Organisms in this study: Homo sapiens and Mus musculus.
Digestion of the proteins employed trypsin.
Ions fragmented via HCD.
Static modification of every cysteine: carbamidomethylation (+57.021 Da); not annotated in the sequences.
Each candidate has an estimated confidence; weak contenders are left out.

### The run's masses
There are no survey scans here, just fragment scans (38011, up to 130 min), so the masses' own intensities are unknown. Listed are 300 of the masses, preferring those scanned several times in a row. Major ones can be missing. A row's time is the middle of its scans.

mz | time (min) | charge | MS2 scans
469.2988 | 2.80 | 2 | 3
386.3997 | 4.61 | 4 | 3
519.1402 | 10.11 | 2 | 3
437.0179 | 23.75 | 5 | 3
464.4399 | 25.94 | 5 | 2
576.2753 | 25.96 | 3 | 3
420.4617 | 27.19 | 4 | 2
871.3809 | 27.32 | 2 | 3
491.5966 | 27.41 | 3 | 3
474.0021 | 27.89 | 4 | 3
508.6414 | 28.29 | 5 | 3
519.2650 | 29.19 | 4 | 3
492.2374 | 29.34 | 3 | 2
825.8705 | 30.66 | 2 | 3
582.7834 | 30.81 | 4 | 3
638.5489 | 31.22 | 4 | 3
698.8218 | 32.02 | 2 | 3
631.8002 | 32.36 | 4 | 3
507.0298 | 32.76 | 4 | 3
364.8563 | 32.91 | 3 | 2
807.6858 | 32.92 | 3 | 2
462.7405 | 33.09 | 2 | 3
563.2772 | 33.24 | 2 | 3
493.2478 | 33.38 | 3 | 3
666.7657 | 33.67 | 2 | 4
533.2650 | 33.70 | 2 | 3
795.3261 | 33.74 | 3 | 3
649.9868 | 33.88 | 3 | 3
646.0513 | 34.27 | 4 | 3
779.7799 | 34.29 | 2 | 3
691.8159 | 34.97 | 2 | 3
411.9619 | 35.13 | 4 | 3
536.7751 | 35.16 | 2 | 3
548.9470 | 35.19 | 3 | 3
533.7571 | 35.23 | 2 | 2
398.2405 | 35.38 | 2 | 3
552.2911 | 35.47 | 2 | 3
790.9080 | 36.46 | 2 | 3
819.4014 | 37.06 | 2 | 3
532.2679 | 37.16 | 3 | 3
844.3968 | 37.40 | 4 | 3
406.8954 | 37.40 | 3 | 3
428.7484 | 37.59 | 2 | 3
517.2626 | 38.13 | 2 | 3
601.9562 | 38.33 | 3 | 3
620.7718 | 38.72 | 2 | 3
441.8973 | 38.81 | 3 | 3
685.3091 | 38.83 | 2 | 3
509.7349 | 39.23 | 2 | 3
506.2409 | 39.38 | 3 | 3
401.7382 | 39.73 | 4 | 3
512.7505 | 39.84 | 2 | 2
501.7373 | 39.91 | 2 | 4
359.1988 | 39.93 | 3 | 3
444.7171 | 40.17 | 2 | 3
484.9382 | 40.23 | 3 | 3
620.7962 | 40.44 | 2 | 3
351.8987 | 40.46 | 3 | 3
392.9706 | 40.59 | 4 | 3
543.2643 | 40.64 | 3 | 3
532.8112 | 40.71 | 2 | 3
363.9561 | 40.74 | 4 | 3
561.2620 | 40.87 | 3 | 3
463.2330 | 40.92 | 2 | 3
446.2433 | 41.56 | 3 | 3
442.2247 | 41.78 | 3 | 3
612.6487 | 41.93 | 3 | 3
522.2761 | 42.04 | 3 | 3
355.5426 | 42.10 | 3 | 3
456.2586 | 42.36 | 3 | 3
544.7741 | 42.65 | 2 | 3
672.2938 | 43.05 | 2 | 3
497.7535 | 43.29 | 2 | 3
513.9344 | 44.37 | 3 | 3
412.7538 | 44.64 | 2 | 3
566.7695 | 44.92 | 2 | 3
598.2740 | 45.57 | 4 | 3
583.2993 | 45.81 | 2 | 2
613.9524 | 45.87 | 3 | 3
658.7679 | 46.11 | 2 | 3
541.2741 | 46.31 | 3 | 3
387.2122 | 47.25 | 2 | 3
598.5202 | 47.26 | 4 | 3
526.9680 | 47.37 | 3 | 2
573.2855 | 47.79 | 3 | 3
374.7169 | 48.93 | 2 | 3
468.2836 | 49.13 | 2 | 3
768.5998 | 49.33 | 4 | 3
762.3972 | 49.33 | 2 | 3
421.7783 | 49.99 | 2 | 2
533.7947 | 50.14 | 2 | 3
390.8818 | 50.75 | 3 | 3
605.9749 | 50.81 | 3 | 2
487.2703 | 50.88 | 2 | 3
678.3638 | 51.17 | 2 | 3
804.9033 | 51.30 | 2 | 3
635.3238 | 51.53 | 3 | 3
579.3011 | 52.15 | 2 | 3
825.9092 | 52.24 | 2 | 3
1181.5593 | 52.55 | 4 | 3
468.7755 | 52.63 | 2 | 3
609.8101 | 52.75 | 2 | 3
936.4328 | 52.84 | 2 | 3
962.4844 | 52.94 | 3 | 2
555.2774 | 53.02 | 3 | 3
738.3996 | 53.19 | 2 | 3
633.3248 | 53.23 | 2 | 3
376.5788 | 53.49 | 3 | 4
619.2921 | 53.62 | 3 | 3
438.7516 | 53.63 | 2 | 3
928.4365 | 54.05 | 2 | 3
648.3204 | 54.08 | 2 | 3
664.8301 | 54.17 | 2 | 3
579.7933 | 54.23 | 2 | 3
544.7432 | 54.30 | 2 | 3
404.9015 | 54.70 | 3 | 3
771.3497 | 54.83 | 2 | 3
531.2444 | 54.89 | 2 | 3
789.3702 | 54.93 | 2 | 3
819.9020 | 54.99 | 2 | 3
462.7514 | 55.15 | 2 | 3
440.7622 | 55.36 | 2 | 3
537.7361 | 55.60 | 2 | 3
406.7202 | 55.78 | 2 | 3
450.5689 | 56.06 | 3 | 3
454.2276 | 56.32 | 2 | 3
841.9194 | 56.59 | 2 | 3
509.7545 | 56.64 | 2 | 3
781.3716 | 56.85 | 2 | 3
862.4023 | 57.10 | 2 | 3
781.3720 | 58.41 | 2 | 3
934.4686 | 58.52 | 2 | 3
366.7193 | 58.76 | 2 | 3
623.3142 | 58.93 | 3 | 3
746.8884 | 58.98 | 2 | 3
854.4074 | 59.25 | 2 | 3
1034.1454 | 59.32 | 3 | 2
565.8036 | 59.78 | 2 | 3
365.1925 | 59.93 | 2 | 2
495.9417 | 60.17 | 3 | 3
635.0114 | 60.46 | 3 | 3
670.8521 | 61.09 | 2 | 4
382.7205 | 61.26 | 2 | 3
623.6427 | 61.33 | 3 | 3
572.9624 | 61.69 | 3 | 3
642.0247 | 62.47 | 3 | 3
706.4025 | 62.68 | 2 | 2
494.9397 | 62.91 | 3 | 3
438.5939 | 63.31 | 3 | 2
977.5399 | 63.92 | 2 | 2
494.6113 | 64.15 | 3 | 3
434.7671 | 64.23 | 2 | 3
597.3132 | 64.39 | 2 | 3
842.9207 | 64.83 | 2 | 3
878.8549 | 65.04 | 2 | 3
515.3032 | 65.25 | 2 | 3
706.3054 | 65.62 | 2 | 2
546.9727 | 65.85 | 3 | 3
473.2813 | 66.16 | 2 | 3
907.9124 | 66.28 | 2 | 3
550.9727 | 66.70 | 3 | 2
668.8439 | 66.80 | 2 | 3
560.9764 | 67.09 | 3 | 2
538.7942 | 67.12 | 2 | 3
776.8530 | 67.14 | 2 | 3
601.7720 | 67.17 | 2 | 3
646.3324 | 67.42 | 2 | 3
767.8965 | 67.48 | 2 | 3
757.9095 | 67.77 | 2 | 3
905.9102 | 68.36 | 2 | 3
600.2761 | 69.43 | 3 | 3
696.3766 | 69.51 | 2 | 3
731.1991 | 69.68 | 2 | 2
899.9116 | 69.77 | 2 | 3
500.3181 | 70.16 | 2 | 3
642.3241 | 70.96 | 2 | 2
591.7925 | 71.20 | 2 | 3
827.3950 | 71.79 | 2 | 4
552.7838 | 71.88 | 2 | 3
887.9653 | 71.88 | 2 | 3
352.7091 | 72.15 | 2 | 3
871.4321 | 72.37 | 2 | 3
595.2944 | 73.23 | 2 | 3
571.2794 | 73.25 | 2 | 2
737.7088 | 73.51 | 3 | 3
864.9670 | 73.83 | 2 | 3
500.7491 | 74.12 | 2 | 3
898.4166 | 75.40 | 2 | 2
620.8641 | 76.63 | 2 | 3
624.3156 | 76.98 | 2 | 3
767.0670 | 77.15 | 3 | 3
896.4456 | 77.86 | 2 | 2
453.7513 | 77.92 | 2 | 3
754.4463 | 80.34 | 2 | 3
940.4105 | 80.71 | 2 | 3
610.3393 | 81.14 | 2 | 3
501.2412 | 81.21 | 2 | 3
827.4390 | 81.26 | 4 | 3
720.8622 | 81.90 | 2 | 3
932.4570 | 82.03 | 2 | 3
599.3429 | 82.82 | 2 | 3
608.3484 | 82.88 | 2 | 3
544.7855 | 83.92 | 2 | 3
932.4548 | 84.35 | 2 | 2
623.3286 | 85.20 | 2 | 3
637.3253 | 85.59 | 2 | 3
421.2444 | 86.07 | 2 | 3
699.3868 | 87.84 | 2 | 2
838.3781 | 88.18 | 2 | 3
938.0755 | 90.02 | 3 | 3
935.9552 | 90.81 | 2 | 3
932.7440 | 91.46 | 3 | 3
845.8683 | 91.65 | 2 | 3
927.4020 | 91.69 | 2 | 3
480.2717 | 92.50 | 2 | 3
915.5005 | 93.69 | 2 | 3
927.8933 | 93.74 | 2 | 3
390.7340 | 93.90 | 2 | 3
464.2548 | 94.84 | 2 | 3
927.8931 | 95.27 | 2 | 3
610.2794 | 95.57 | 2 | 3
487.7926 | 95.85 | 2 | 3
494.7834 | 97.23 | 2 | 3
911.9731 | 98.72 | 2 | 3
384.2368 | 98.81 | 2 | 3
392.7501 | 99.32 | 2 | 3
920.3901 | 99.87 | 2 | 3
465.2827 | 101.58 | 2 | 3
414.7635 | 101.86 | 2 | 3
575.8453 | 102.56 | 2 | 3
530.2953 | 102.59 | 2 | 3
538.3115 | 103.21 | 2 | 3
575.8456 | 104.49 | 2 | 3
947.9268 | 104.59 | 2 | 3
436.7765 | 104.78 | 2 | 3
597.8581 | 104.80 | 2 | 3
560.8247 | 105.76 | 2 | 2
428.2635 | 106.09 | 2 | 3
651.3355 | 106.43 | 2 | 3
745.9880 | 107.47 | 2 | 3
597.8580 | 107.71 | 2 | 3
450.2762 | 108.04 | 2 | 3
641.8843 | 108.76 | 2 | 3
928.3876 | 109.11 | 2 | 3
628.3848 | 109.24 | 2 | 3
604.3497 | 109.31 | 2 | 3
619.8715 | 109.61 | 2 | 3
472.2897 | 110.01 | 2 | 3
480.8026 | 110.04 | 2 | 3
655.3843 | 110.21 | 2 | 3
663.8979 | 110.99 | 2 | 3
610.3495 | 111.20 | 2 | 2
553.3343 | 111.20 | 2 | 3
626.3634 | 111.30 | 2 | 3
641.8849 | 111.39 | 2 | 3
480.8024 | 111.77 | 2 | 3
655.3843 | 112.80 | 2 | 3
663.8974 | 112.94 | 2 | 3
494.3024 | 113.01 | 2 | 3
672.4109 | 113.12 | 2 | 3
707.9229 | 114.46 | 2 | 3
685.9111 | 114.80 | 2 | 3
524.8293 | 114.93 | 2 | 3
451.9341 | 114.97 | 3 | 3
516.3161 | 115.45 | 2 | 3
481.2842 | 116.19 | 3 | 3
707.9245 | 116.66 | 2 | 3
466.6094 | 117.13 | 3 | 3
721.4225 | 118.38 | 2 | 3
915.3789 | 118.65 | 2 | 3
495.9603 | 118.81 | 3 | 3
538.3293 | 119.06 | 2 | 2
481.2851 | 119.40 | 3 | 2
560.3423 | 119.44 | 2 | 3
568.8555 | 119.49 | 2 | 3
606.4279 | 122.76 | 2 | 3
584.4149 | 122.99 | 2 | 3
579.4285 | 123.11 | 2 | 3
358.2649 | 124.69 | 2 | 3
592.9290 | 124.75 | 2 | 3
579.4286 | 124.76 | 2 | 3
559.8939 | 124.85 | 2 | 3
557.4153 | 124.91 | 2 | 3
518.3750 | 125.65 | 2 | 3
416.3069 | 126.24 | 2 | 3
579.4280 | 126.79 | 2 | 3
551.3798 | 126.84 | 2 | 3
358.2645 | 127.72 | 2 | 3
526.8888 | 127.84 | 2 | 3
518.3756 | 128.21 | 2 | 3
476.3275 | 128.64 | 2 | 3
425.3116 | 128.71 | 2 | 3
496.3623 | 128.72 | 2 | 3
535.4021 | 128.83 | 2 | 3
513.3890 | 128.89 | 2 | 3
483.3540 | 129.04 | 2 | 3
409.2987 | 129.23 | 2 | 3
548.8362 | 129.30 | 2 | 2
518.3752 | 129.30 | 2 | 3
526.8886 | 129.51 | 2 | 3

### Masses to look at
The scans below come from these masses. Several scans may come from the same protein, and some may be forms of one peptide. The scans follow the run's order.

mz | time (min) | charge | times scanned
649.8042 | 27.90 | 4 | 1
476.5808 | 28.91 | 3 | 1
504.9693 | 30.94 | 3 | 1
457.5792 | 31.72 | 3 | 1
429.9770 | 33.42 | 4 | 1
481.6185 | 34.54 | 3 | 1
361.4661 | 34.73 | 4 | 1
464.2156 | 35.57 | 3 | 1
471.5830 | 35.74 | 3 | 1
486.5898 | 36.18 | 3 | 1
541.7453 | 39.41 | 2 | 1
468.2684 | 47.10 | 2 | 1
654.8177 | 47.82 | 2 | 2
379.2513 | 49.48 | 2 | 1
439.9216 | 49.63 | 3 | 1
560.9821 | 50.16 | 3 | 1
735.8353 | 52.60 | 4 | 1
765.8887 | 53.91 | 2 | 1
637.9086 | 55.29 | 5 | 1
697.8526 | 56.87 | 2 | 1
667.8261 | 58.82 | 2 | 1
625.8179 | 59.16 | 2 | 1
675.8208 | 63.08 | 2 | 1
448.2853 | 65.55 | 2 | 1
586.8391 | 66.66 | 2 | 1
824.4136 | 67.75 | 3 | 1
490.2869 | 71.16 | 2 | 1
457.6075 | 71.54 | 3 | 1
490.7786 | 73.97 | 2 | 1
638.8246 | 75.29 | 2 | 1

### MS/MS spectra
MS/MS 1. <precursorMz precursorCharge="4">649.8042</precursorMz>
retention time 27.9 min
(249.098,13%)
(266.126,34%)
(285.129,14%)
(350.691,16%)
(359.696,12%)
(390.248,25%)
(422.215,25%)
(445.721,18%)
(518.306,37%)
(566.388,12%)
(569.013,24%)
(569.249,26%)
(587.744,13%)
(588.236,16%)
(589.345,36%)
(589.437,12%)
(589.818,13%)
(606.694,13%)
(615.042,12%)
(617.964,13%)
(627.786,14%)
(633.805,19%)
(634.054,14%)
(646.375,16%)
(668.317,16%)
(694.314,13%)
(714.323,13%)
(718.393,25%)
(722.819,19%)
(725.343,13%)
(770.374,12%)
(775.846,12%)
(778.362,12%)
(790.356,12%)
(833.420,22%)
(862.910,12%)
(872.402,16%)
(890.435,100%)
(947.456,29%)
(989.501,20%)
Ranked matches:
1. HQGVM[Oxidation]VGMGQKDCYVGDEAQSKR (very likely, 90%)
Peak assignments:
y3: 390.248
y4: 518.306
y5: 589.345
y6: 718.393
y6 2+: 359.696
y7: 833.420
y8: 890.435
y8 2+: 445.721
y9: 989.501
y12 2+: 714.323
y13 2+: 778.362
b2: 266.126
b4: 422.215
b5: 569.249
b5 2+: 285.129
b6: 668.317
b7: 725.343
b13 2+: 722.819
y6-H2O 2+: 350.691
b2-NH3: 249.098
precursor-CH4SO 4+: 633.805
precursor-CH4SO 4+ isotope: 634.054

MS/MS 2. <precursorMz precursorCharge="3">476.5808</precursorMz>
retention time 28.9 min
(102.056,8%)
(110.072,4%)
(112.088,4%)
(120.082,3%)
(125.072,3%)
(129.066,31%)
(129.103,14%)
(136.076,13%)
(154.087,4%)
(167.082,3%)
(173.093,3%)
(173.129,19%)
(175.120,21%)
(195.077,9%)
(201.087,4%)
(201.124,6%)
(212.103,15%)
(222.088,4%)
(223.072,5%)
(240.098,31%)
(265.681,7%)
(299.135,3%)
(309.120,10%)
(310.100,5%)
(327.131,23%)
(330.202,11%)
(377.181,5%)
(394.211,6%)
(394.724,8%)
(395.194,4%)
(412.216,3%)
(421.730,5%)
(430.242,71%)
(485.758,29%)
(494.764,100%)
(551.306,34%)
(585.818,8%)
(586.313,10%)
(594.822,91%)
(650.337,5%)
Ranked matches:
1. [Gln->pyro-Glu]-QQSLEAEEAKRR (near certain, 99%)
Peak assignments:
y1: 175.120
y4 2+: 265.681
y5 2+: 330.202
y6 2+: 394.724
y7 2+: 430.242
y8 2+: 494.764
y9 2+: 551.306
y10 2+: 594.822
b2: 240.098
b3: 327.131
y7-NH3 2+: 421.730
y8-H2O 2+: 485.758
y10-H2O 2+: 585.818
y10-NH3 2+: 586.313
y11-NH3 2+: 650.337
b2-H2O: 222.088
b2-NH3: 223.072
b3-H2O: 309.120
a2: 212.103
a3: 299.135
int(EA-CO): 173.093
int(SL-CO): 173.129
int(EA): 201.087
int(SL): 201.124
immonium E: 102.056
immonium R-NH3: 112.088

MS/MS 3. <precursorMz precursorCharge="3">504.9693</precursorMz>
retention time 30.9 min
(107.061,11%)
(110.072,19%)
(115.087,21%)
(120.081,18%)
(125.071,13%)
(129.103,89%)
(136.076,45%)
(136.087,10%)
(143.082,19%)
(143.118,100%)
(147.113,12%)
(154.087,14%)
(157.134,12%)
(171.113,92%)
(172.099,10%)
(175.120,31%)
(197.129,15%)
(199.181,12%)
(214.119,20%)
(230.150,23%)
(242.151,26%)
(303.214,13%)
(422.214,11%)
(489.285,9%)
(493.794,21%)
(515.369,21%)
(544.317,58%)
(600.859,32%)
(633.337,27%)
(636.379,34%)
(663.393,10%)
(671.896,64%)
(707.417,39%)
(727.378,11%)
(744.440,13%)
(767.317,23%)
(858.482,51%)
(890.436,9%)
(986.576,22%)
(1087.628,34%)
Ranked matches:
1. VAAAITKNNDLVRK (near certain, 99%)
Peak assignments:
y1: 147.113
y2: 303.214
y4: 515.369
y6: 744.440
y7: 858.482
y8: 986.576
y8 2+: 493.794
y9: 1087.628
y9 2+: 544.317
y10 2+: 600.859
y11 2+: 636.379
y12 2+: 671.896
y13 2+: 707.417
b2: 171.113
b3: 242.151
y1-H2O: 129.103
a2: 143.118
int(AA-CO): 115.087
int(AA): 143.082
int(AAA): 214.119
int(TK): 230.150

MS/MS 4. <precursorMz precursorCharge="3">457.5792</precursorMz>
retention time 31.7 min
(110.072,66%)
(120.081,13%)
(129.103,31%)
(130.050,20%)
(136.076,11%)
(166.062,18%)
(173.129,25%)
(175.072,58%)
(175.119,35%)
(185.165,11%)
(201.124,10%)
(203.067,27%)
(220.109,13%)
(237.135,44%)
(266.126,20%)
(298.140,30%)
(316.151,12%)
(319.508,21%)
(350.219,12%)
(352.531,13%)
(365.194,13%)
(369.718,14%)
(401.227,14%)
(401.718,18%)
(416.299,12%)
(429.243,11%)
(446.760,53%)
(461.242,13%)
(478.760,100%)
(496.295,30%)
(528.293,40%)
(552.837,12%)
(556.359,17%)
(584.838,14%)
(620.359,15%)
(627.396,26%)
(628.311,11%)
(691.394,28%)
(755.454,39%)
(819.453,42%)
Ranked matches:
1. DSIVHQAGM[Oxidation]LKR (near certain, 99%)
Peak assignments:
y1: 175.119
y3: 416.299
y5: 620.359
y6: 691.394
y7: 819.453
y8 2+: 478.760
y9 2+: 528.293
y9 3+: 352.531
y10 2+: 584.838
b2: 203.067
b3: 316.151
y5-CH4SO: 556.359
y6-CH4SO: 627.396
y7-CH4SO: 755.454
y7-NH3 2+: 401.718
y8-CH4SO 2+: 446.760
y9-CH4SO 2+: 496.295
y10-CH4SO 2+: 552.837
b3-H2O: 298.140
a2: 175.072
int(SI-CO): 173.129
int(SI): 201.124
int(VH): 237.135
int(HQ): 266.126
int(IVH): 350.219
int(VHQ): 365.194
immonium H: 110.072

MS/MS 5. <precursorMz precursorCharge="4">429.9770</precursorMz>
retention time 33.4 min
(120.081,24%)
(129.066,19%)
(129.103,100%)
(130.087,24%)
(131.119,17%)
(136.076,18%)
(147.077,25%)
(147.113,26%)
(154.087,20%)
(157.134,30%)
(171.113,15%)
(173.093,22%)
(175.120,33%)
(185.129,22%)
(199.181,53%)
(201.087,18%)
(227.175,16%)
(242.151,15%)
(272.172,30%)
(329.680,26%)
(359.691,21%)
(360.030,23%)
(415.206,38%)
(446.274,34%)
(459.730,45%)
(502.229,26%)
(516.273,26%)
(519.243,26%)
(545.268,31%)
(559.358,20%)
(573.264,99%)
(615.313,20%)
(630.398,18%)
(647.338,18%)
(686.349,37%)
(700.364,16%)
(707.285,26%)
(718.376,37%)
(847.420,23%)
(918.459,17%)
Ranked matches: unknown

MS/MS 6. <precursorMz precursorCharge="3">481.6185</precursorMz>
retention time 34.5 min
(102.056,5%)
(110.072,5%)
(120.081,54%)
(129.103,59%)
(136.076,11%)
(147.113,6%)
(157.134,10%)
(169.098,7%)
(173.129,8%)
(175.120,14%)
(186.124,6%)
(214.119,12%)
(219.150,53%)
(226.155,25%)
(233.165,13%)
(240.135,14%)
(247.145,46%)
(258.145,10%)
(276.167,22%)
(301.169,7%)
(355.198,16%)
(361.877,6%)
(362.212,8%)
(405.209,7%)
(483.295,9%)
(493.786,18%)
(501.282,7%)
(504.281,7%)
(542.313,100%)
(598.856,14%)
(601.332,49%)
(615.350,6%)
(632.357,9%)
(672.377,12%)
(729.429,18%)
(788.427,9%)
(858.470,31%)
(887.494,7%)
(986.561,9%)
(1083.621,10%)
Ranked matches:
1. VFIPKEKPVETR (near certain, 99%)
Peak assignments:
y1: 175.120
y2: 276.167
y3: 405.209
y4: 504.281
y5: 601.332
y5 2+: 301.169
y6: 729.429
y7: 858.470
y8: 986.561
y8 2+: 493.786
y9: 1083.621
y9 2+: 542.313
y9 3+: 361.877
y10 2+: 598.856
b2: 247.145
a2: 219.150
int(PK): 226.155
int(KE-H2O): 240.135
int(KE): 258.145
int(PKE): 355.198
int(PKEK): 483.295
immonium E: 102.056
immonium F: 120.081
y9 3+ isotope: 362.212

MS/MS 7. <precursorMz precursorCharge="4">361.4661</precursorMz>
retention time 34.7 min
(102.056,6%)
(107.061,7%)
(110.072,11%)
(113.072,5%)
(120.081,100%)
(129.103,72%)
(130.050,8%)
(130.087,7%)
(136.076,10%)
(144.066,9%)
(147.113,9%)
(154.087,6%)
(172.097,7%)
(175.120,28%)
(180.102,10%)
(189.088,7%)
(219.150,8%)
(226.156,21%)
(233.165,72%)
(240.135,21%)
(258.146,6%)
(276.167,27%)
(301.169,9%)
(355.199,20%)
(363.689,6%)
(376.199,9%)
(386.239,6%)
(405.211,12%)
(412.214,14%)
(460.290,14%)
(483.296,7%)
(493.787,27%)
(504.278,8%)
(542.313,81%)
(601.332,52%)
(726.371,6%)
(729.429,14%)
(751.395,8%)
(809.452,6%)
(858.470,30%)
Same neutral mass as scan 6, at another charge and at about the same time. Recurring here: scan 6's y3, y4, y5, y5 2+, y6, y7, y8 2+ and y9 2+.
Ranked matches:
1. VFIPKEKPVETR (near certain, 99%)
Peak assignments:
y1: 175.120
y2: 276.167
y3: 405.211
y4: 504.278
y5: 601.332
y5 2+: 301.169
y6: 729.429
y7: 858.470
y8 2+: 493.787
y9 2+: 542.313
a2: 219.150
int(PK): 226.156
int(KE-H2O): 240.135
int(KE): 258.146
int(PKE): 355.199
int(KEK): 386.239
int(PKEK): 483.296
immonium E: 102.056
immonium F: 120.081

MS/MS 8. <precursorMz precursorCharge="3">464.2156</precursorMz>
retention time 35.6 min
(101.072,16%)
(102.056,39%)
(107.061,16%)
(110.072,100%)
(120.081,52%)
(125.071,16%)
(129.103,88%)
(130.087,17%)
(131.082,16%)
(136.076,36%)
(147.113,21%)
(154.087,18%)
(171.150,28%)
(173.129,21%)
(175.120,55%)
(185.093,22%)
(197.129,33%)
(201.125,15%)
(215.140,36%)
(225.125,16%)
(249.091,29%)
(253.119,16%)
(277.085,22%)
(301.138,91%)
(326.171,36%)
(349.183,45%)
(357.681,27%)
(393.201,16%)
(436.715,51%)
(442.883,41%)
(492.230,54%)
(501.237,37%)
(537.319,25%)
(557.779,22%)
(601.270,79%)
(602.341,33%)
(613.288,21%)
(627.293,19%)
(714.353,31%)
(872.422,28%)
Ranked matches:
1. M[Oxidation]ELESALHDSSR (near certain, 99%)
Peak assignments:
y1: 175.120
y3: 349.183
y5: 601.270
y5 2+: 301.138
y6: 714.353
y6 2+: 357.681
y7 2+: 393.201
y8: 872.422
y8 2+: 436.715
y9 2+: 501.237
y10 2+: 557.779
b2: 277.085
y9-H2O 2+: 492.230
b3-CH4SO: 326.171
b6-CH4SO: 613.288
a2: 249.091
precursor-CH4SO 3+: 442.883
immonium E: 102.056
immonium H: 110.072

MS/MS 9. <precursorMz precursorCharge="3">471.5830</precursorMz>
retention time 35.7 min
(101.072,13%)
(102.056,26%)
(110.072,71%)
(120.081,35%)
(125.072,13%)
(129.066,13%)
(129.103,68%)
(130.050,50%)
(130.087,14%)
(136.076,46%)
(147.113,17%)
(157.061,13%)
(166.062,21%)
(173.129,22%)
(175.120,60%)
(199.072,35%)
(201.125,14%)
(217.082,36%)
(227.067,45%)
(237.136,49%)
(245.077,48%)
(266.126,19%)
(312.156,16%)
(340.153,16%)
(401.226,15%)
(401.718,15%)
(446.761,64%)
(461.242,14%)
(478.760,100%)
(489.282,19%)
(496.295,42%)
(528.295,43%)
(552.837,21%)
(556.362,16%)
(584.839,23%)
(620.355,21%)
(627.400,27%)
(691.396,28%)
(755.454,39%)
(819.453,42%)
Against scan 4, the neutral mass is about 42.01 Da heavier. Shared peaks include that scan's y1, y5, y6, y7, y8 2+, y9 2+ and y10 2+. Shifted by that mass: that scan's b2 to 245.077.
Ranked matches:
1. [Acetyl]-DSIVHQAGM[Oxidation]LKR (likely, 75%)
2. other (long shot, 25%)
Peak assignments:
y1: 175.120
y5: 620.355
y6: 691.396
y7: 819.453
y8 2+: 478.760
y9 2+: 528.295
y10 2+: 584.839
b2: 245.077
y5-CH4SO: 556.362
y6-CH4SO: 627.400
y7-CH4SO: 755.454
y7-NH3 2+: 401.718
y8-CH4SO 2+: 446.761
y9-CH4SO 2+: 496.295
y10-CH4SO 2+: 552.837
b2-H2O: 227.067
b3-H2O: 340.153
a1: 130.050
a2: 217.082
int(AG): 129.066
int(SI-CO): 173.129
int(SI): 201.125
int(VH): 237.136
int(HQ): 266.126
immonium Q: 101.072
immonium H: 110.072

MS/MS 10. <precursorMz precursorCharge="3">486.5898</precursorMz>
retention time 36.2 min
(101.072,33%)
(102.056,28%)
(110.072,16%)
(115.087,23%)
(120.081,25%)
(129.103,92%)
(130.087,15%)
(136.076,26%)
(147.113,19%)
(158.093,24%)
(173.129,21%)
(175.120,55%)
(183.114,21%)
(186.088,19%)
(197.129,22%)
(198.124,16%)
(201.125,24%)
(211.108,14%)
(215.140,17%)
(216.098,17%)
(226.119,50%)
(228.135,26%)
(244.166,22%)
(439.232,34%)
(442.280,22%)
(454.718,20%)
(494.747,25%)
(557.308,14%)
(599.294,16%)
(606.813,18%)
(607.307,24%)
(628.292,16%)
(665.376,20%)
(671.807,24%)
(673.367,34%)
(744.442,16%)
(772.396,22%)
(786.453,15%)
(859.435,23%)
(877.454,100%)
Ranked matches:
1. LNQPQPDFTKNR (very likely, 90%)
Peak assignments:
y1: 175.120
y5: 665.376
y7: 877.454
y7 2+: 439.232
b2: 228.135
y1-NH3: 158.093
y8-NH3 2+: 494.747
y10-H2O 2+: 606.813
y10-NH3 2+: 607.307
b2-NH3: 211.108
immonium Q: 101.072
immonium F: 120.081

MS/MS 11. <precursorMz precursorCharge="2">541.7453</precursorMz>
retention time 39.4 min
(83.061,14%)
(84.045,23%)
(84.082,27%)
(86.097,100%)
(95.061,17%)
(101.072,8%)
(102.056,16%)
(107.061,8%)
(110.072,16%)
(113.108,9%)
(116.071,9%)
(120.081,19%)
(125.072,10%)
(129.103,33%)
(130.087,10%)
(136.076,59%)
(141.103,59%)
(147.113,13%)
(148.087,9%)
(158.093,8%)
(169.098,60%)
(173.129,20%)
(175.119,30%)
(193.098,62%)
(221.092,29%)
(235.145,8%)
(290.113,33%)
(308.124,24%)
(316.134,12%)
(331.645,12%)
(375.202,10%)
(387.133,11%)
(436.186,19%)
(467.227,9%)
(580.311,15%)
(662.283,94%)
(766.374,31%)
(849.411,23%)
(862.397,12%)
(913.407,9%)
Ranked matches:
1. GYSIPECQ[Deamidated]K (near certain, 99%)
Peak assignments:
y1: 147.113
y3: 436.186
y5: 662.283
y5 2+: 331.645
y7: 862.397
b2: 221.092
b3: 308.124
y1-H2O: 129.103
y1-NH3: 130.087
b3-H2O: 290.113
a2: 193.098
int(PEC): 387.133
immonium E-H2O: 84.045
immonium K-NH3: 84.082
immonium L/I: 86.097
immonium E: 102.056
immonium Y: 136.076

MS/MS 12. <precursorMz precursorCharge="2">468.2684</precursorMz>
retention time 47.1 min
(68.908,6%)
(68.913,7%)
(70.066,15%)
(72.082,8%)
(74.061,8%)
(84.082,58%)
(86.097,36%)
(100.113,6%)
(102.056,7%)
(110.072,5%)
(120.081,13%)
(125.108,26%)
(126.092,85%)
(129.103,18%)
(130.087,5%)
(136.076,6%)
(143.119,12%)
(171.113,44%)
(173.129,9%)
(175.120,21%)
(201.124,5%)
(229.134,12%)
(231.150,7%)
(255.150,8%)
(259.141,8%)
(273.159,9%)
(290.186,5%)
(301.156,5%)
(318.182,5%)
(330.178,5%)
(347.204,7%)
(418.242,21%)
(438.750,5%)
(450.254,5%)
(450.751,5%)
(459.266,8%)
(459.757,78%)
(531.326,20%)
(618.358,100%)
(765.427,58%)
Ranked matches:
1. [Acetyl]-KFSLAATR (very likely, 90%)
Peak assignments:
y1: 175.120
y3: 347.204
y4: 418.242
y5: 531.326
y6: 618.358
y7: 765.427
b1: 171.113
b2: 318.182
y2-NH3: 259.141
y3-NH3: 330.178
b2-NH3: 301.156
a1: 143.119
a2: 290.186
precursor-H2O 2+: 459.266
precursor-NH3 2+: 459.757
int(SL-CO): 173.129
int(SL): 201.124
immonium T: 74.061
immonium K-NH3: 84.082
immonium L/I: 86.097
immonium F: 120.081

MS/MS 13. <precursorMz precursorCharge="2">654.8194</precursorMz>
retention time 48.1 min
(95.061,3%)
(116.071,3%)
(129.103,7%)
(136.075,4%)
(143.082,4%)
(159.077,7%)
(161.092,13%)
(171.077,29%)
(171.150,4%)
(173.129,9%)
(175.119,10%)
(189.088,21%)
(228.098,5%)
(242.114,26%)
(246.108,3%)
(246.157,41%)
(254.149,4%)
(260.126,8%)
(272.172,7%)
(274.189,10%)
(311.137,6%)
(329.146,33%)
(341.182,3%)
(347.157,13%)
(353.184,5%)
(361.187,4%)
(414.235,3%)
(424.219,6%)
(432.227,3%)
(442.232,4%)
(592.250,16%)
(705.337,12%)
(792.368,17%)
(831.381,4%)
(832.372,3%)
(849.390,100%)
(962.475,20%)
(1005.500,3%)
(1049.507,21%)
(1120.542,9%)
Ranked matches:
1. TSASIGSLCADAR (near certain, 99%)
Peak assignments:
y1: 175.119
y2: 246.157
y3: 361.187
y5: 592.250
y6: 705.337
y7: 792.368
y8: 849.390
y9: 962.475
y10: 1049.507
y11: 1120.542
b2: 189.088
b3: 260.126
b4: 347.157
y8-H2O: 831.381
y8-NH3: 832.372
b2-H2O: 171.077
b3-H2O: 242.114
b4-H2O: 329.146
b5-H2O: 442.232
a2: 161.092
int(SA): 159.077
int(SAS-H2O): 228.098
int(SAS): 246.108

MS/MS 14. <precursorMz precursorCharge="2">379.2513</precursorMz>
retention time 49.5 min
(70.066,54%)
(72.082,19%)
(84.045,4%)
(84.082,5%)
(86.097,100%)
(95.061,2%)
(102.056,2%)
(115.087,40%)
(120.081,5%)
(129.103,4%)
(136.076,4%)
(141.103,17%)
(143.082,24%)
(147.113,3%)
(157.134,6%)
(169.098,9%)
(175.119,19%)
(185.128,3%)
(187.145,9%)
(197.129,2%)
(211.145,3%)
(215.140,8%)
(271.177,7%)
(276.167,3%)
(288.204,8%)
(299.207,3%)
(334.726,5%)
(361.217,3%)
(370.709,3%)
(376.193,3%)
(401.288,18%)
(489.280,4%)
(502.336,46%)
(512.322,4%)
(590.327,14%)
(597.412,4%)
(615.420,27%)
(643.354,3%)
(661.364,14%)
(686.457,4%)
Ranked matches:
1. AALTIIR (very likely, 85%)
2. AAITILR (long shot, 15%)
Peak assignments (best match):
y1: 175.119
y2: 288.204
y3: 401.288
y4: 502.336
y5: 615.420
y6: 686.457
b2: 143.082
y2-NH3: 271.177
y5-H2O: 597.412
y5-H2O 2+: 299.207
y6-H2O 2+: 334.726
a2: 115.087
int(AL-CO): 157.134
int(AL): 185.128
int(LT-CO): 187.145
int(LT-H2O): 197.129
int(LT): 215.140
immonium L/I: 86.097

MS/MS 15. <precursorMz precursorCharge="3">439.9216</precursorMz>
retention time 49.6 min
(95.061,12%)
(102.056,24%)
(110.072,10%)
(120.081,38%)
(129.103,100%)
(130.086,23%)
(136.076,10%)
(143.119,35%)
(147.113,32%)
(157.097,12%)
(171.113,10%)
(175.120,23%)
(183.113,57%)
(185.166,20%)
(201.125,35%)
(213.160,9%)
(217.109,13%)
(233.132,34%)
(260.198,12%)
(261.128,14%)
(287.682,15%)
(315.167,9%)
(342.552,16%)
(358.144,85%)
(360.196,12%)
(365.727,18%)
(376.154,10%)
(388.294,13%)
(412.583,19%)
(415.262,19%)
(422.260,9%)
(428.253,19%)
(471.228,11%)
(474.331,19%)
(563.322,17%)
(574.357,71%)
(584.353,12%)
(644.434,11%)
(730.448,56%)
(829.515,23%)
Ranked matches:
1. EVM[Oxidation]IVGVGEKIK (near certain, 99%)
Peak assignments:
y1: 147.113
y2: 260.198
y3: 388.294
y5: 574.357
y5 2+: 287.682
y7: 730.448
y7 2+: 365.727
y8: 829.515
y8 2+: 415.262
b3: 376.154
y1-H2O: 129.103
y1-NH3: 130.086
b3-H2O: 358.144
b4-H2O: 471.228
a1: 102.056
a2: 201.125
int(VG): 157.097
int(IV-CO): 185.166
int(IV): 213.160
int(M[Oxidation]I-CO): 233.132
int(M[Oxidation]I): 261.128
int(GEK): 315.167
int(VM[Oxidation]I): 360.196
int(GEKI): 428.253

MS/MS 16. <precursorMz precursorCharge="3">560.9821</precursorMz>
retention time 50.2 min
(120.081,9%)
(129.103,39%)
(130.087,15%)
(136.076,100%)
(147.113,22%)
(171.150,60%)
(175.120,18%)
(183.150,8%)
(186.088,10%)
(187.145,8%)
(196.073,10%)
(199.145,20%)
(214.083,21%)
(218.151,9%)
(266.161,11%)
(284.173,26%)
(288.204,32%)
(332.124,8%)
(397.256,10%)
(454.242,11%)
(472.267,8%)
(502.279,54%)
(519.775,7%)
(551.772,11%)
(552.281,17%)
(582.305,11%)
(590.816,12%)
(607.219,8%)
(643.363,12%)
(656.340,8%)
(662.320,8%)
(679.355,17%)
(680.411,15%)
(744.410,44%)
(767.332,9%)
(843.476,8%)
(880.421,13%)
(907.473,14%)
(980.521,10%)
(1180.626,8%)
Ranked matches: unknown

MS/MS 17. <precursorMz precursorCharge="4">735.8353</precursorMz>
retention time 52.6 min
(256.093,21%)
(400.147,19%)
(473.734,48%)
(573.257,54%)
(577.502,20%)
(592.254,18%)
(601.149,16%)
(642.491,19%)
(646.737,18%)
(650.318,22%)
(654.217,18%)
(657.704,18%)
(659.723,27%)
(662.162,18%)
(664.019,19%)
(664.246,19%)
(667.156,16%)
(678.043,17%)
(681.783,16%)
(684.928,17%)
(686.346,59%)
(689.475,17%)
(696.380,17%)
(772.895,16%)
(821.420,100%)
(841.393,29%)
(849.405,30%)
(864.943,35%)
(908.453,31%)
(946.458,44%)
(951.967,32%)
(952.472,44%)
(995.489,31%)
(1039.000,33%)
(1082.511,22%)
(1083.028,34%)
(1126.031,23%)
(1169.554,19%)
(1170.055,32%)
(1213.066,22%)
Ranked matches:
1. ASDSGPSSSSSSSSSPPRTPFPYITCHR isolated at M+1 (near certain, 99%)
Peak assignments:
y4: 573.257
y5: 686.346
y6: 849.405
y7: 946.458
y7 2+: 473.734
y12 2+: 772.895
y13 2+: 821.420
y14 2+: 864.943
y15 2+: 908.453
y16 2+: 951.967
y17 2+: 995.489
y18 2+: 1039.000
y19 2+: 1082.511
y20 2+: 1126.031
y21 2+: 1169.554
y22 2+: 1213.066
y23 3+: 841.393
b3-H2O: 256.093
b5-H2O: 400.147
int(PPRTPF): 696.380
y16 2+ isotope: 952.472
y21 2+ isotope: 1170.055

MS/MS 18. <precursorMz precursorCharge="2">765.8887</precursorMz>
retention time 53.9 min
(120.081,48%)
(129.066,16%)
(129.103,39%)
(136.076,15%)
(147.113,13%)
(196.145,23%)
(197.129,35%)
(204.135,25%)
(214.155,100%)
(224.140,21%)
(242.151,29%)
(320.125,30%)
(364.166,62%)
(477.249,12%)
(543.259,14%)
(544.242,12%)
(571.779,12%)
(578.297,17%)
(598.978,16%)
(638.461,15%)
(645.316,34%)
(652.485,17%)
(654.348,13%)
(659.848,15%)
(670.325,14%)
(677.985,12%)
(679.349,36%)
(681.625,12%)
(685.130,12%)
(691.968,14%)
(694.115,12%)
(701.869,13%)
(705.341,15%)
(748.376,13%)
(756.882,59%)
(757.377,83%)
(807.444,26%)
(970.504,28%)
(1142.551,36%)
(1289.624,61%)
Ranked matches:
1. QIFGDYKTTICGK (near certain, 99%)
Peak assignments:
y1: 147.113
y2: 204.135
y3: 364.166
y4: 477.249
y5: 578.297
y6: 679.349
y7: 807.444
y8: 970.504
y10: 1142.551
y10 2+: 571.779
y11: 1289.624
y11 2+: 645.316
b2: 242.151
y1-H2O: 129.103
b2-H2O: 224.140
b5-NH3: 544.242
a2: 214.155
precursor-H2O 2+: 756.882
precursor-NH3 2+: 757.377
int(FGD): 320.125
immonium F: 120.081
immonium Y: 136.076

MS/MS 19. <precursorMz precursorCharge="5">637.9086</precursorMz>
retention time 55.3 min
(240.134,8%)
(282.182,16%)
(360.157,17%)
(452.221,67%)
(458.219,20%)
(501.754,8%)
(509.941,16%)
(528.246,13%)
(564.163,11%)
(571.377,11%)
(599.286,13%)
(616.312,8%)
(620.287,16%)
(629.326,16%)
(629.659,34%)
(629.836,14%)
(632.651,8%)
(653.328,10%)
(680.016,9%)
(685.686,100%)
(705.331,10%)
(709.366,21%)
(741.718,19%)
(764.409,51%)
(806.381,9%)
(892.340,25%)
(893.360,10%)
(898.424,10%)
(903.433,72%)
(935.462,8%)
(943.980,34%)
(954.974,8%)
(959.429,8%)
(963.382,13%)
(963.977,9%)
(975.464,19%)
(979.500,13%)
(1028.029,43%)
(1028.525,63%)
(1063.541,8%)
Ranked matches:
1. VASASGGSCDAPAPAPFN[Deamidated]HRPGRPYCPFIK (toss-up, 55%)
2. other (toss-up, 45%)
Peak assignments:
y12 2+: 764.409
y12 3+: 509.941
y15 2+: 943.980
y15 3+: 629.659
y16 2+: 979.500
y16 3+: 653.328
y17 2+: 1028.029
y17 3+: 685.686
y18 2+: 1063.541
y18 3+: 709.366
y19 3+: 741.718
b10: 892.340
b11: 963.382
y15-NH3 2+: 935.462
b3-H2O: 240.134
b8-H2O: 599.286
int(PFN[Deamidated]): 360.157
int(PAPFN[Deamidated]): 528.246
y17 2+ isotope: 1028.525

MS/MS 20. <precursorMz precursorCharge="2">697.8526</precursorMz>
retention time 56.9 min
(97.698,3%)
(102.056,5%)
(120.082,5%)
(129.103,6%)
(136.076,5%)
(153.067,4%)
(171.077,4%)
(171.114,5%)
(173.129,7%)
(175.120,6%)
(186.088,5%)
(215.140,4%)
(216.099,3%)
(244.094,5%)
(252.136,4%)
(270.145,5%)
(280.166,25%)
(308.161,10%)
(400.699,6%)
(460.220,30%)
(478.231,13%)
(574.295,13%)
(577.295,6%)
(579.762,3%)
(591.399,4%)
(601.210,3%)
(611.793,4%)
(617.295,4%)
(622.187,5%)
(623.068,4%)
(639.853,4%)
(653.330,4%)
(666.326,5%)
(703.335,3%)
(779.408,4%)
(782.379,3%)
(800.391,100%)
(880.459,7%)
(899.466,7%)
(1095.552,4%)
Ranked matches:
1. [Gln->pyro-Glu]-QPVSTVPEGPASSR (very likely, 90%)
Peak assignments:
y1: 175.120
y6: 574.295
y7: 703.335
y8: 800.391
y8 2+: 400.699
y9: 899.466
b3: 308.161
y8-H2O: 782.379
b5-H2O: 478.231
b6-H2O: 577.295
a3: 280.166
immonium E: 102.056

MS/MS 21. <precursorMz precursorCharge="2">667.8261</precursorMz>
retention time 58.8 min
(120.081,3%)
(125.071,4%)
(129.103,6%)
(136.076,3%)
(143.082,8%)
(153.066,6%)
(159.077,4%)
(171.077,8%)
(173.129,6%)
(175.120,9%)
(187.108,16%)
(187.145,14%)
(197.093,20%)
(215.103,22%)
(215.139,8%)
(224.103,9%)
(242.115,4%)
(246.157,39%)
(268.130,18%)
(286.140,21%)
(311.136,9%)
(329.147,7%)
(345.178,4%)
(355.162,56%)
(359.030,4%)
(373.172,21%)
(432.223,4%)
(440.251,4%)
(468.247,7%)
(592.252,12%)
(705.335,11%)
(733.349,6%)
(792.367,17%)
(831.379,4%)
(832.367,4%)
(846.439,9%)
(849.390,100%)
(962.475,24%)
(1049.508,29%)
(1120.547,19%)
Relative to scan 13, the neutral mass is about 26.01 Da heavier. Shared peaks include that scan's y2, y5, y6, y7, y8, y9, y10 and y11. Moved by the same mass: that scan's b2 to 215.103, b3 to 286.140, b4 to 373.172.
Ranked matches:
1. [Delta:H(2)C(2)]-TSASIGSLCADAR (very likely, 85%)
2. other (long shot, 15%)
Peak assignments:
y1: 175.120
y2: 246.157
y4: 432.223
y5: 592.252
y6: 705.335
y7: 792.367
y8: 849.390
y9: 962.475
y10: 1049.508
y11: 1120.547
b2: 215.103
b3: 286.140
b4: 373.172
y8-H2O: 831.379
y8-NH3: 832.367
b2-H2O: 197.093
b3-H2O: 268.130
b4-H2O: 355.162
b5-H2O: 468.247
a2: 187.108
a4: 345.178
int(SA): 159.077

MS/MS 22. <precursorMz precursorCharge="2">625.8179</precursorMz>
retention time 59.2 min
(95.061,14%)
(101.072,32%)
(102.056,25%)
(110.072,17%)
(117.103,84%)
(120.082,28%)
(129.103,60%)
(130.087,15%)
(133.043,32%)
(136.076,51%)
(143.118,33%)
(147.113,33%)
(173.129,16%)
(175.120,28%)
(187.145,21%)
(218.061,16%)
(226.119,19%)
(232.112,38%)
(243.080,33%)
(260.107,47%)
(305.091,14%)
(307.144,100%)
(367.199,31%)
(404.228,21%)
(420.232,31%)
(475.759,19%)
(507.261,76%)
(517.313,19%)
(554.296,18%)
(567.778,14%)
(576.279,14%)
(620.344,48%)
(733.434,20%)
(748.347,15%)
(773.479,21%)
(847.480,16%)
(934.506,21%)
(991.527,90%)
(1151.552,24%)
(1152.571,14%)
Ranked matches:
1. VCGSNLLSICK (near certain, 99%)
Peak assignments:
y1: 147.113
y2: 307.144
y3: 420.232
y4: 507.261
y5: 620.344
y6: 733.434
y7: 847.480
y8: 934.506
y9: 991.527
y10: 1151.552
y10 2+: 576.279
b2: 260.107
y1-H2O: 129.103
y1-NH3: 130.087
a2: 232.112
int(CG): 218.061
int(CGS): 305.091
immonium C(cam): 133.043

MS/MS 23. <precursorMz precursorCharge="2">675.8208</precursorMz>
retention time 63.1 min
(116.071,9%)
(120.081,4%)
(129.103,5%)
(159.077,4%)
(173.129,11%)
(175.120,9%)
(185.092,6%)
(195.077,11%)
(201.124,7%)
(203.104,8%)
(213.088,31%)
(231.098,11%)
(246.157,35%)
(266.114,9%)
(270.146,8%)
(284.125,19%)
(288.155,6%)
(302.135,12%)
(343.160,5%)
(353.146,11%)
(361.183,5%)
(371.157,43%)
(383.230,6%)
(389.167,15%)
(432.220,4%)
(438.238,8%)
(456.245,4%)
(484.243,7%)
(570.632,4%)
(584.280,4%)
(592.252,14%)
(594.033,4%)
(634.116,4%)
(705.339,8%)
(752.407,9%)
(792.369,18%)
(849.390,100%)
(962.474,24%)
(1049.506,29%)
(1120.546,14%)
Relative to scan 13, this peptide measures about 42.00 Da heavier. Shared peaks include scan 13's y3, y5, y6, y7, y8, y9, y10 and y11. Shifted by that mass: scan 13's b2 to 231.098, b3 to 302.135, b4 to 389.167.
Ranked matches:
1. [Acetyl]-TSASIGSLCADAR (very likely, 85%)
2. other (long shot, 15%)
Peak assignments:
y1: 175.120
y2: 246.157
y3: 361.183
y4: 432.220
y5: 592.252
y6: 705.339
y7: 792.369
y8: 849.390
y9: 962.474
y10: 1049.506
y11: 1120.546
b2: 231.098
b3: 302.135
b4: 389.167
b2-H2O: 213.088
b3-H2O: 284.125
b4-H2O: 371.157
b5-H2O: 484.243
a1: 116.071
a2: 203.104
int(SA): 159.077
int(SI-CO): 173.129
int(SI): 201.124

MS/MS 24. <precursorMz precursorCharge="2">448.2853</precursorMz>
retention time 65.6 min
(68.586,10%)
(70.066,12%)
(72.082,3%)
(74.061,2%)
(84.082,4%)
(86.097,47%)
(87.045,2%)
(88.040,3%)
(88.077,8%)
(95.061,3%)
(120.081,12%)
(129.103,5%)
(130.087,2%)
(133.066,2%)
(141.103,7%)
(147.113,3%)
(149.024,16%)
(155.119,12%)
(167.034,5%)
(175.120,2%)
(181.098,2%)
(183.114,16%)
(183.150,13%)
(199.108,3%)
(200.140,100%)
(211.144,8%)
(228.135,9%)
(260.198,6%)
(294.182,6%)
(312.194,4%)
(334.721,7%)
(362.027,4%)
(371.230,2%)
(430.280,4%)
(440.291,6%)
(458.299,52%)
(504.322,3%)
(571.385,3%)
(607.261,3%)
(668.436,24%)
Ranked matches:
1. NIPIPTLK (near certain, 99%)
Peak assignments:
y1: 147.113
y2: 260.198
y4: 458.299
y5: 571.385
y6: 668.436
y6 2+: 334.721
b2: 228.135
y1-H2O: 129.103
y1-NH3: 130.087
y4-H2O: 440.291
a2: 200.140
int(PT-H2O): 181.098
int(IP-CO): 183.150
int(PT): 199.108
int(IP): 211.144
int(IPT-H2O): 294.182
int(IPT): 312.194
immonium P: 70.066
immonium T: 74.061
immonium K-NH3: 84.082
immonium L/I: 86.097

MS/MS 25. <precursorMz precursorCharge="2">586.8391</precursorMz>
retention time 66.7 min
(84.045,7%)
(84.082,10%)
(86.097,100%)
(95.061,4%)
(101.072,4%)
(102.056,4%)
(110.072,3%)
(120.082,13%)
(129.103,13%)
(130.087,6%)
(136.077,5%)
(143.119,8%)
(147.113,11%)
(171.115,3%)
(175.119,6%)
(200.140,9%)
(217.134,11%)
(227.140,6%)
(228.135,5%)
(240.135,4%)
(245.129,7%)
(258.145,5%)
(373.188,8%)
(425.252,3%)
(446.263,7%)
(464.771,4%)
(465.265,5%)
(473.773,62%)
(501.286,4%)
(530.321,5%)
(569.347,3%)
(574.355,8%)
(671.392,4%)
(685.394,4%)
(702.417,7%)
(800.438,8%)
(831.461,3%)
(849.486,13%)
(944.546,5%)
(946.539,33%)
Ranked matches:
1. [Acetyl]-ALPFQKGLEK (near certain, 99%)
Peak assignments:
y1: 147.113
y4: 446.263
y5: 574.355
y6: 702.417
y7: 849.486
y8: 946.539
y8 2+: 473.773
y9 2+: 530.321
b2: 227.140
y1-H2O: 129.103
y1-NH3: 130.087
y2-H2O: 258.145
y6-NH3: 685.394
y8-H2O 2+: 464.771
y8-NH3 2+: 465.265
int(GL-CO): 143.119
int(GL): 171.115
int(PF-CO): 217.134
int(PF): 245.129
int(PFQ): 373.188
int(PFQK): 501.286
int(PFQKGL): 671.392
immonium E-H2O: 84.045
immonium K-NH3: 84.082
immonium L/I: 86.097
immonium Q: 101.072
immonium E: 102.056
immonium F: 120.082

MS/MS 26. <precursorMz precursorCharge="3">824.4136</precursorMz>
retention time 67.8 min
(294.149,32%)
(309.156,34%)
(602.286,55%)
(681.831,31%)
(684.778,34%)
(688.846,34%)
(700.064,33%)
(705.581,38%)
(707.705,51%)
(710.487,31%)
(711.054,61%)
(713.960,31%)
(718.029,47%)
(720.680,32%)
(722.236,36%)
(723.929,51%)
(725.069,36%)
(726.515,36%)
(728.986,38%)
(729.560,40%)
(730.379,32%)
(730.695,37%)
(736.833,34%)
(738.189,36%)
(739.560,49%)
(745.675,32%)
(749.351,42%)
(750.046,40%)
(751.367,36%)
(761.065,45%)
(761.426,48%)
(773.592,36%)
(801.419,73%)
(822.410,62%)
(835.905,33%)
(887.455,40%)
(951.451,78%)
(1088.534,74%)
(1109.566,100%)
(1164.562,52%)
Ranked matches:
1. AKPVFEEPPNPTNVEASLQQ[Deamidated]M[Oxidation]K (toss-up, 50%)
2. AKPVFEEPPNPTNVEASLQ[Deamidated]QM[Oxidation]K (toss-up, 40%)
Peak assignments (best match):
y2: 294.149
y6: 751.367
y7: 822.410
y8: 951.451
y10: 1164.562
y12 2+: 681.831
y15 2+: 835.905
b7: 801.419
b10: 1109.566
y8-CH4SO: 887.455
int(PPN): 309.156
int(PVFEE): 602.286

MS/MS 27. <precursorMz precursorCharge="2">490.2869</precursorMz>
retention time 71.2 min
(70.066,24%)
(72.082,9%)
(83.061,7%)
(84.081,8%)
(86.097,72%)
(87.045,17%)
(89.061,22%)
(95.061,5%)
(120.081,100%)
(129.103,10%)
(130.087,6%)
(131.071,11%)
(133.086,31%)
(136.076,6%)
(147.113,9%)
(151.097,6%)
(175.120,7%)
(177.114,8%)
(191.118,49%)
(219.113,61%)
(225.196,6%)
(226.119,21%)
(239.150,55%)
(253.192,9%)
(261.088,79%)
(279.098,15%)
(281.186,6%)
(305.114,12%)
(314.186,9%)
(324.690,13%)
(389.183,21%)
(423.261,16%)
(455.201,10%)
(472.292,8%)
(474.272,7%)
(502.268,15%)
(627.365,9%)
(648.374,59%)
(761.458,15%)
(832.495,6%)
Ranked matches:
1. FALPQYLK (near certain, 99%)
Peak assignments:
y1: 147.113
y3: 423.261
y5: 648.374
y5 2+: 324.690
y6: 761.458
y7: 832.495
b2: 219.113
y1-H2O: 129.103
y1-NH3: 130.087
b3-H2O: 314.186
a2: 191.118
int(PQ): 226.119
int(PQY): 389.183
int(LPQY): 502.268
immonium P: 70.066
immonium K-NH3: 84.081
immonium L/I: 86.097
immonium F: 120.081
immonium Y: 136.076

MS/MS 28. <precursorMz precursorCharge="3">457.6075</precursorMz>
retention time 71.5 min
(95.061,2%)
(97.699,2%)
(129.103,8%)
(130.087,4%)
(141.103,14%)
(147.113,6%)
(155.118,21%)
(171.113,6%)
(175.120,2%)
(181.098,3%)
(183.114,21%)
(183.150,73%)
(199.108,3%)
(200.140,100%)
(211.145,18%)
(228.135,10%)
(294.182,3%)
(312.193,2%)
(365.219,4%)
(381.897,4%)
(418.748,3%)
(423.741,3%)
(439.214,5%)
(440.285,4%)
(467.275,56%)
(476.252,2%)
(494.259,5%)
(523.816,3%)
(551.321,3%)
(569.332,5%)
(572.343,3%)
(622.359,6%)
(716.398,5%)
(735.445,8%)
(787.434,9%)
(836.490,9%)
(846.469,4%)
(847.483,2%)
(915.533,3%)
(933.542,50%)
Against scan 24, the neutral mass is about 475.24 Da heavier. Recurring here: that scan's b2 and y1. Moved by the same mass, divided by the ion's charge: scan 24's y2 to 735.445 (y6 here), y4 to 933.542 (y8 here), y6 2+ to 572.343 (y10 2+ here).
Ranked matches:
1. NIPIPTLKEFAK (near certain, 99%)
Peak assignments:
y1: 147.113
y3: 365.219
y3 2+: 183.114
y4: 494.259
y5: 622.359
y6: 735.445
y7: 836.490
y7 2+: 418.748
y8: 933.542
y8 2+: 467.275
y9 2+: 523.816
y10 2+: 572.343
y10 3+: 381.897
b2: 228.135
y1-H2O: 129.103
y1-NH3: 130.087
y4-H2O: 476.252
y8-H2O: 915.533
a2: 200.140
int(PT-CO): 171.113
int(PT-H2O): 181.098
int(IP-CO): 183.150
int(PT): 199.108
int(IP): 211.145
int(IPT-H2O): 294.182
int(IPT): 312.193
int(PTLK): 440.285
int(PTLKE): 569.332
int(PTLKEF): 716.398

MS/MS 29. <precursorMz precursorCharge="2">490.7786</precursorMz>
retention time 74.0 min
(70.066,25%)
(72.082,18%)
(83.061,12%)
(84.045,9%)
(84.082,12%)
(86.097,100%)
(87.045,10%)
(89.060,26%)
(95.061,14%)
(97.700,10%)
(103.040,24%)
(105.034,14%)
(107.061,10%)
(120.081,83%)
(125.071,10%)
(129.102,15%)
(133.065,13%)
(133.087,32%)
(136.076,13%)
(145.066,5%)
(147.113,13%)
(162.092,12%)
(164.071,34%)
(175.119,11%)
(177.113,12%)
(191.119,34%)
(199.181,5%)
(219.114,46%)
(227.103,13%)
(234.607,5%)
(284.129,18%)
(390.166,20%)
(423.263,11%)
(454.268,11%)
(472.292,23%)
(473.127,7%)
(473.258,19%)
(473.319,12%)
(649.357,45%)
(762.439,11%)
Compared with scan 27, the neutral mass is about 0.98 Da heavier. The peaks in common include scan 27's b2, y1 and y3. Shifted by that mass: scan 27's y5 to 649.357, y6 to 762.439.
Ranked matches:
1. FALPQ[Deamidated]YLK (very likely, 95%)
Peak assignments:
y1: 147.113
y3: 423.263
y5: 649.357
y6: 762.439
b2: 219.114
y1-H2O: 129.102
a2: 191.119
int(PQ[Deamidated]): 227.103
int(PQ[Deamidated]Y): 390.166
immonium P: 70.066
immonium K-NH3: 84.082
immonium L/I: 86.097
immonium F: 120.081
immonium Y: 136.076

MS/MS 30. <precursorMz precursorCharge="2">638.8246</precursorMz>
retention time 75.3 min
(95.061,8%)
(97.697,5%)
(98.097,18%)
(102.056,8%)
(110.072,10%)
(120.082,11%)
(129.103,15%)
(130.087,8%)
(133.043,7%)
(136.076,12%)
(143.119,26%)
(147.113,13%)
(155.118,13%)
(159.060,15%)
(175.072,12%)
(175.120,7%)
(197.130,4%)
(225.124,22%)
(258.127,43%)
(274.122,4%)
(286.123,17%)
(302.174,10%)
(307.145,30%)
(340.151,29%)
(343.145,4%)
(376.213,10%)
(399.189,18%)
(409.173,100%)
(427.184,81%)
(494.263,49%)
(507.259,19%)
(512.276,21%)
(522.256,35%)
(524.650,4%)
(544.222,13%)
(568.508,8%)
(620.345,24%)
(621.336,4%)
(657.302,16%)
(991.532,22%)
Relative to scan 22, the neutral mass is about 26.01 Da heavier. The peaks in common include scan 22's y1, y2, y4, y5 and y9. Shifted by that mass: that scan's b2 to 286.123.
Ranked matches:
1. [Delta:H(2)C(2)]-VCGSNLLSICK (very likely, 90%)
Peak assignments:
y1: 147.113
y2: 307.145
y4: 507.259
y5: 620.345
y9: 991.532
b2: 286.123
b3: 343.145
b5: 544.222
b6: 657.302
y1-H2O: 129.103
y1-NH3: 130.087
a1: 98.097
a2: 258.127
immonium C(cam): 133.043

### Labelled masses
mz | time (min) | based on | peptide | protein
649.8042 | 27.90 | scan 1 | HQGVM[Oxidation]VGMGQKDCYVGDEAQSKR | Actbl2
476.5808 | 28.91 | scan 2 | [Gln->pyro-Glu]-QQSLEAEEAKRR | Dbn1
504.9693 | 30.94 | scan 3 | VAAAITKNNDLVRK | Tmod2
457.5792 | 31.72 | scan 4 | DSIVHQAGM[Oxidation]LKR | Arpc2
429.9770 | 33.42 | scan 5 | unknown | -
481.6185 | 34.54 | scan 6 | VFIPKEKPVETR | Tmod2
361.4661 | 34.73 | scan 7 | VFIPKEKPVETR | Tmod2
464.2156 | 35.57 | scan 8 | M[Oxidation]ELESALHDSSR | Gpc1
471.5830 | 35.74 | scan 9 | [Acetyl]-DSIVHQAGM[Oxidation]LKR (uncertain) | Arpc2, if the peptide is right
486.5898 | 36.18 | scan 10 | LNQPQPDFTKNR | Myo1d
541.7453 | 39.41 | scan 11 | GYSIPECQ[Deamidated]K | Cs
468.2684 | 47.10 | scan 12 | [Acetyl]-KFSLAATR | Tmod2
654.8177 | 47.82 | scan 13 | TSASIGSLCADAR | Plp1
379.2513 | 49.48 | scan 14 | AALTIIR | Myo1d (or a close relative)
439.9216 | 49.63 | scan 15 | EVM[Oxidation]IVGVGEKIK | Atp5f1c
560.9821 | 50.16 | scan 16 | unknown | -
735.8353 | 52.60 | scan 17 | ASDSGPSSSSSSSSSPPRTPFPYITCHR isolated at M+1 | Dbn1
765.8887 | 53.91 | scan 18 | QIFGDYKTTICGK | Plp1
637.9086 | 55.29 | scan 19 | VASASGGSCDAPAPAPFN[Deamidated]HRPGRPYCPFIK (uncertain) | Dbn1, if the peptide is right
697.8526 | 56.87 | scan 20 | [Gln->pyro-Glu]-QPVSTVPEGPASSR | Ajm1
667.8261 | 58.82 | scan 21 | [Delta:H(2)C(2)]-TSASIGSLCADAR | Plp1
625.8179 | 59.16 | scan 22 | VCGSNLLSICK | Plp1
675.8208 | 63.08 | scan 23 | [Acetyl]-TSASIGSLCADAR | Plp1
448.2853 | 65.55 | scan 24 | NIPIPTLK | Tmod2 (or a close relative)
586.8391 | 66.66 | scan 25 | [Acetyl]-ALPFQKGLEK | Tmod2
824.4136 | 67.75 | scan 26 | AKPVFEEPPNPTNVEASLQQ[Deamidated]M[Oxidation]K (site uncertain) | Tmod2
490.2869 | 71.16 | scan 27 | FALPQYLK | CSN1S2 of Bos taurus, a contaminant
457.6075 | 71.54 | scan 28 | NIPIPTLKEFAK | Tmod2
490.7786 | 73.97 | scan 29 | FALPQ[Deamidated]YLK | CSN1S2 of Bos taurus, a contaminant
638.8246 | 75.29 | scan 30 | [Delta:H(2)C(2)]-VCGSNLLSICK | Plp1

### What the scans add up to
- Scans 2 and 17: 2 peptides of Drebrin (Dbn1, Q9QXS6). These scans cover residues 239-250 and 330-357 of its 706 residues. Scan 19 may belong here too.
- Scans 3, 6, 7, 12, 24, 25, 26 and 28: 7 peptides of Tropomodulin-2 (Tmod2, Q9JKK7). These scans cover residues 2-11, 97-108, 172-193, 209-220, 230-237 and 330-343 of its 351 residues. 1 of the peptides could also come from a close relative.
- Scans 10 and 14: 2 peptides of Unconventional myosin-Id (Myo1d, Q5SYD0). These scans cover residues 723-729 and 985-996 of its 1006 residues. 1 of the peptides could also come from a close relative.
- Scans 13, 18, 21, 22, 23 and 30: 3 peptides of Myelin proteolipid protein (Plp1, P60202). These scans cover residues 99-111, 193-205 and 219-229 of its 277 residues.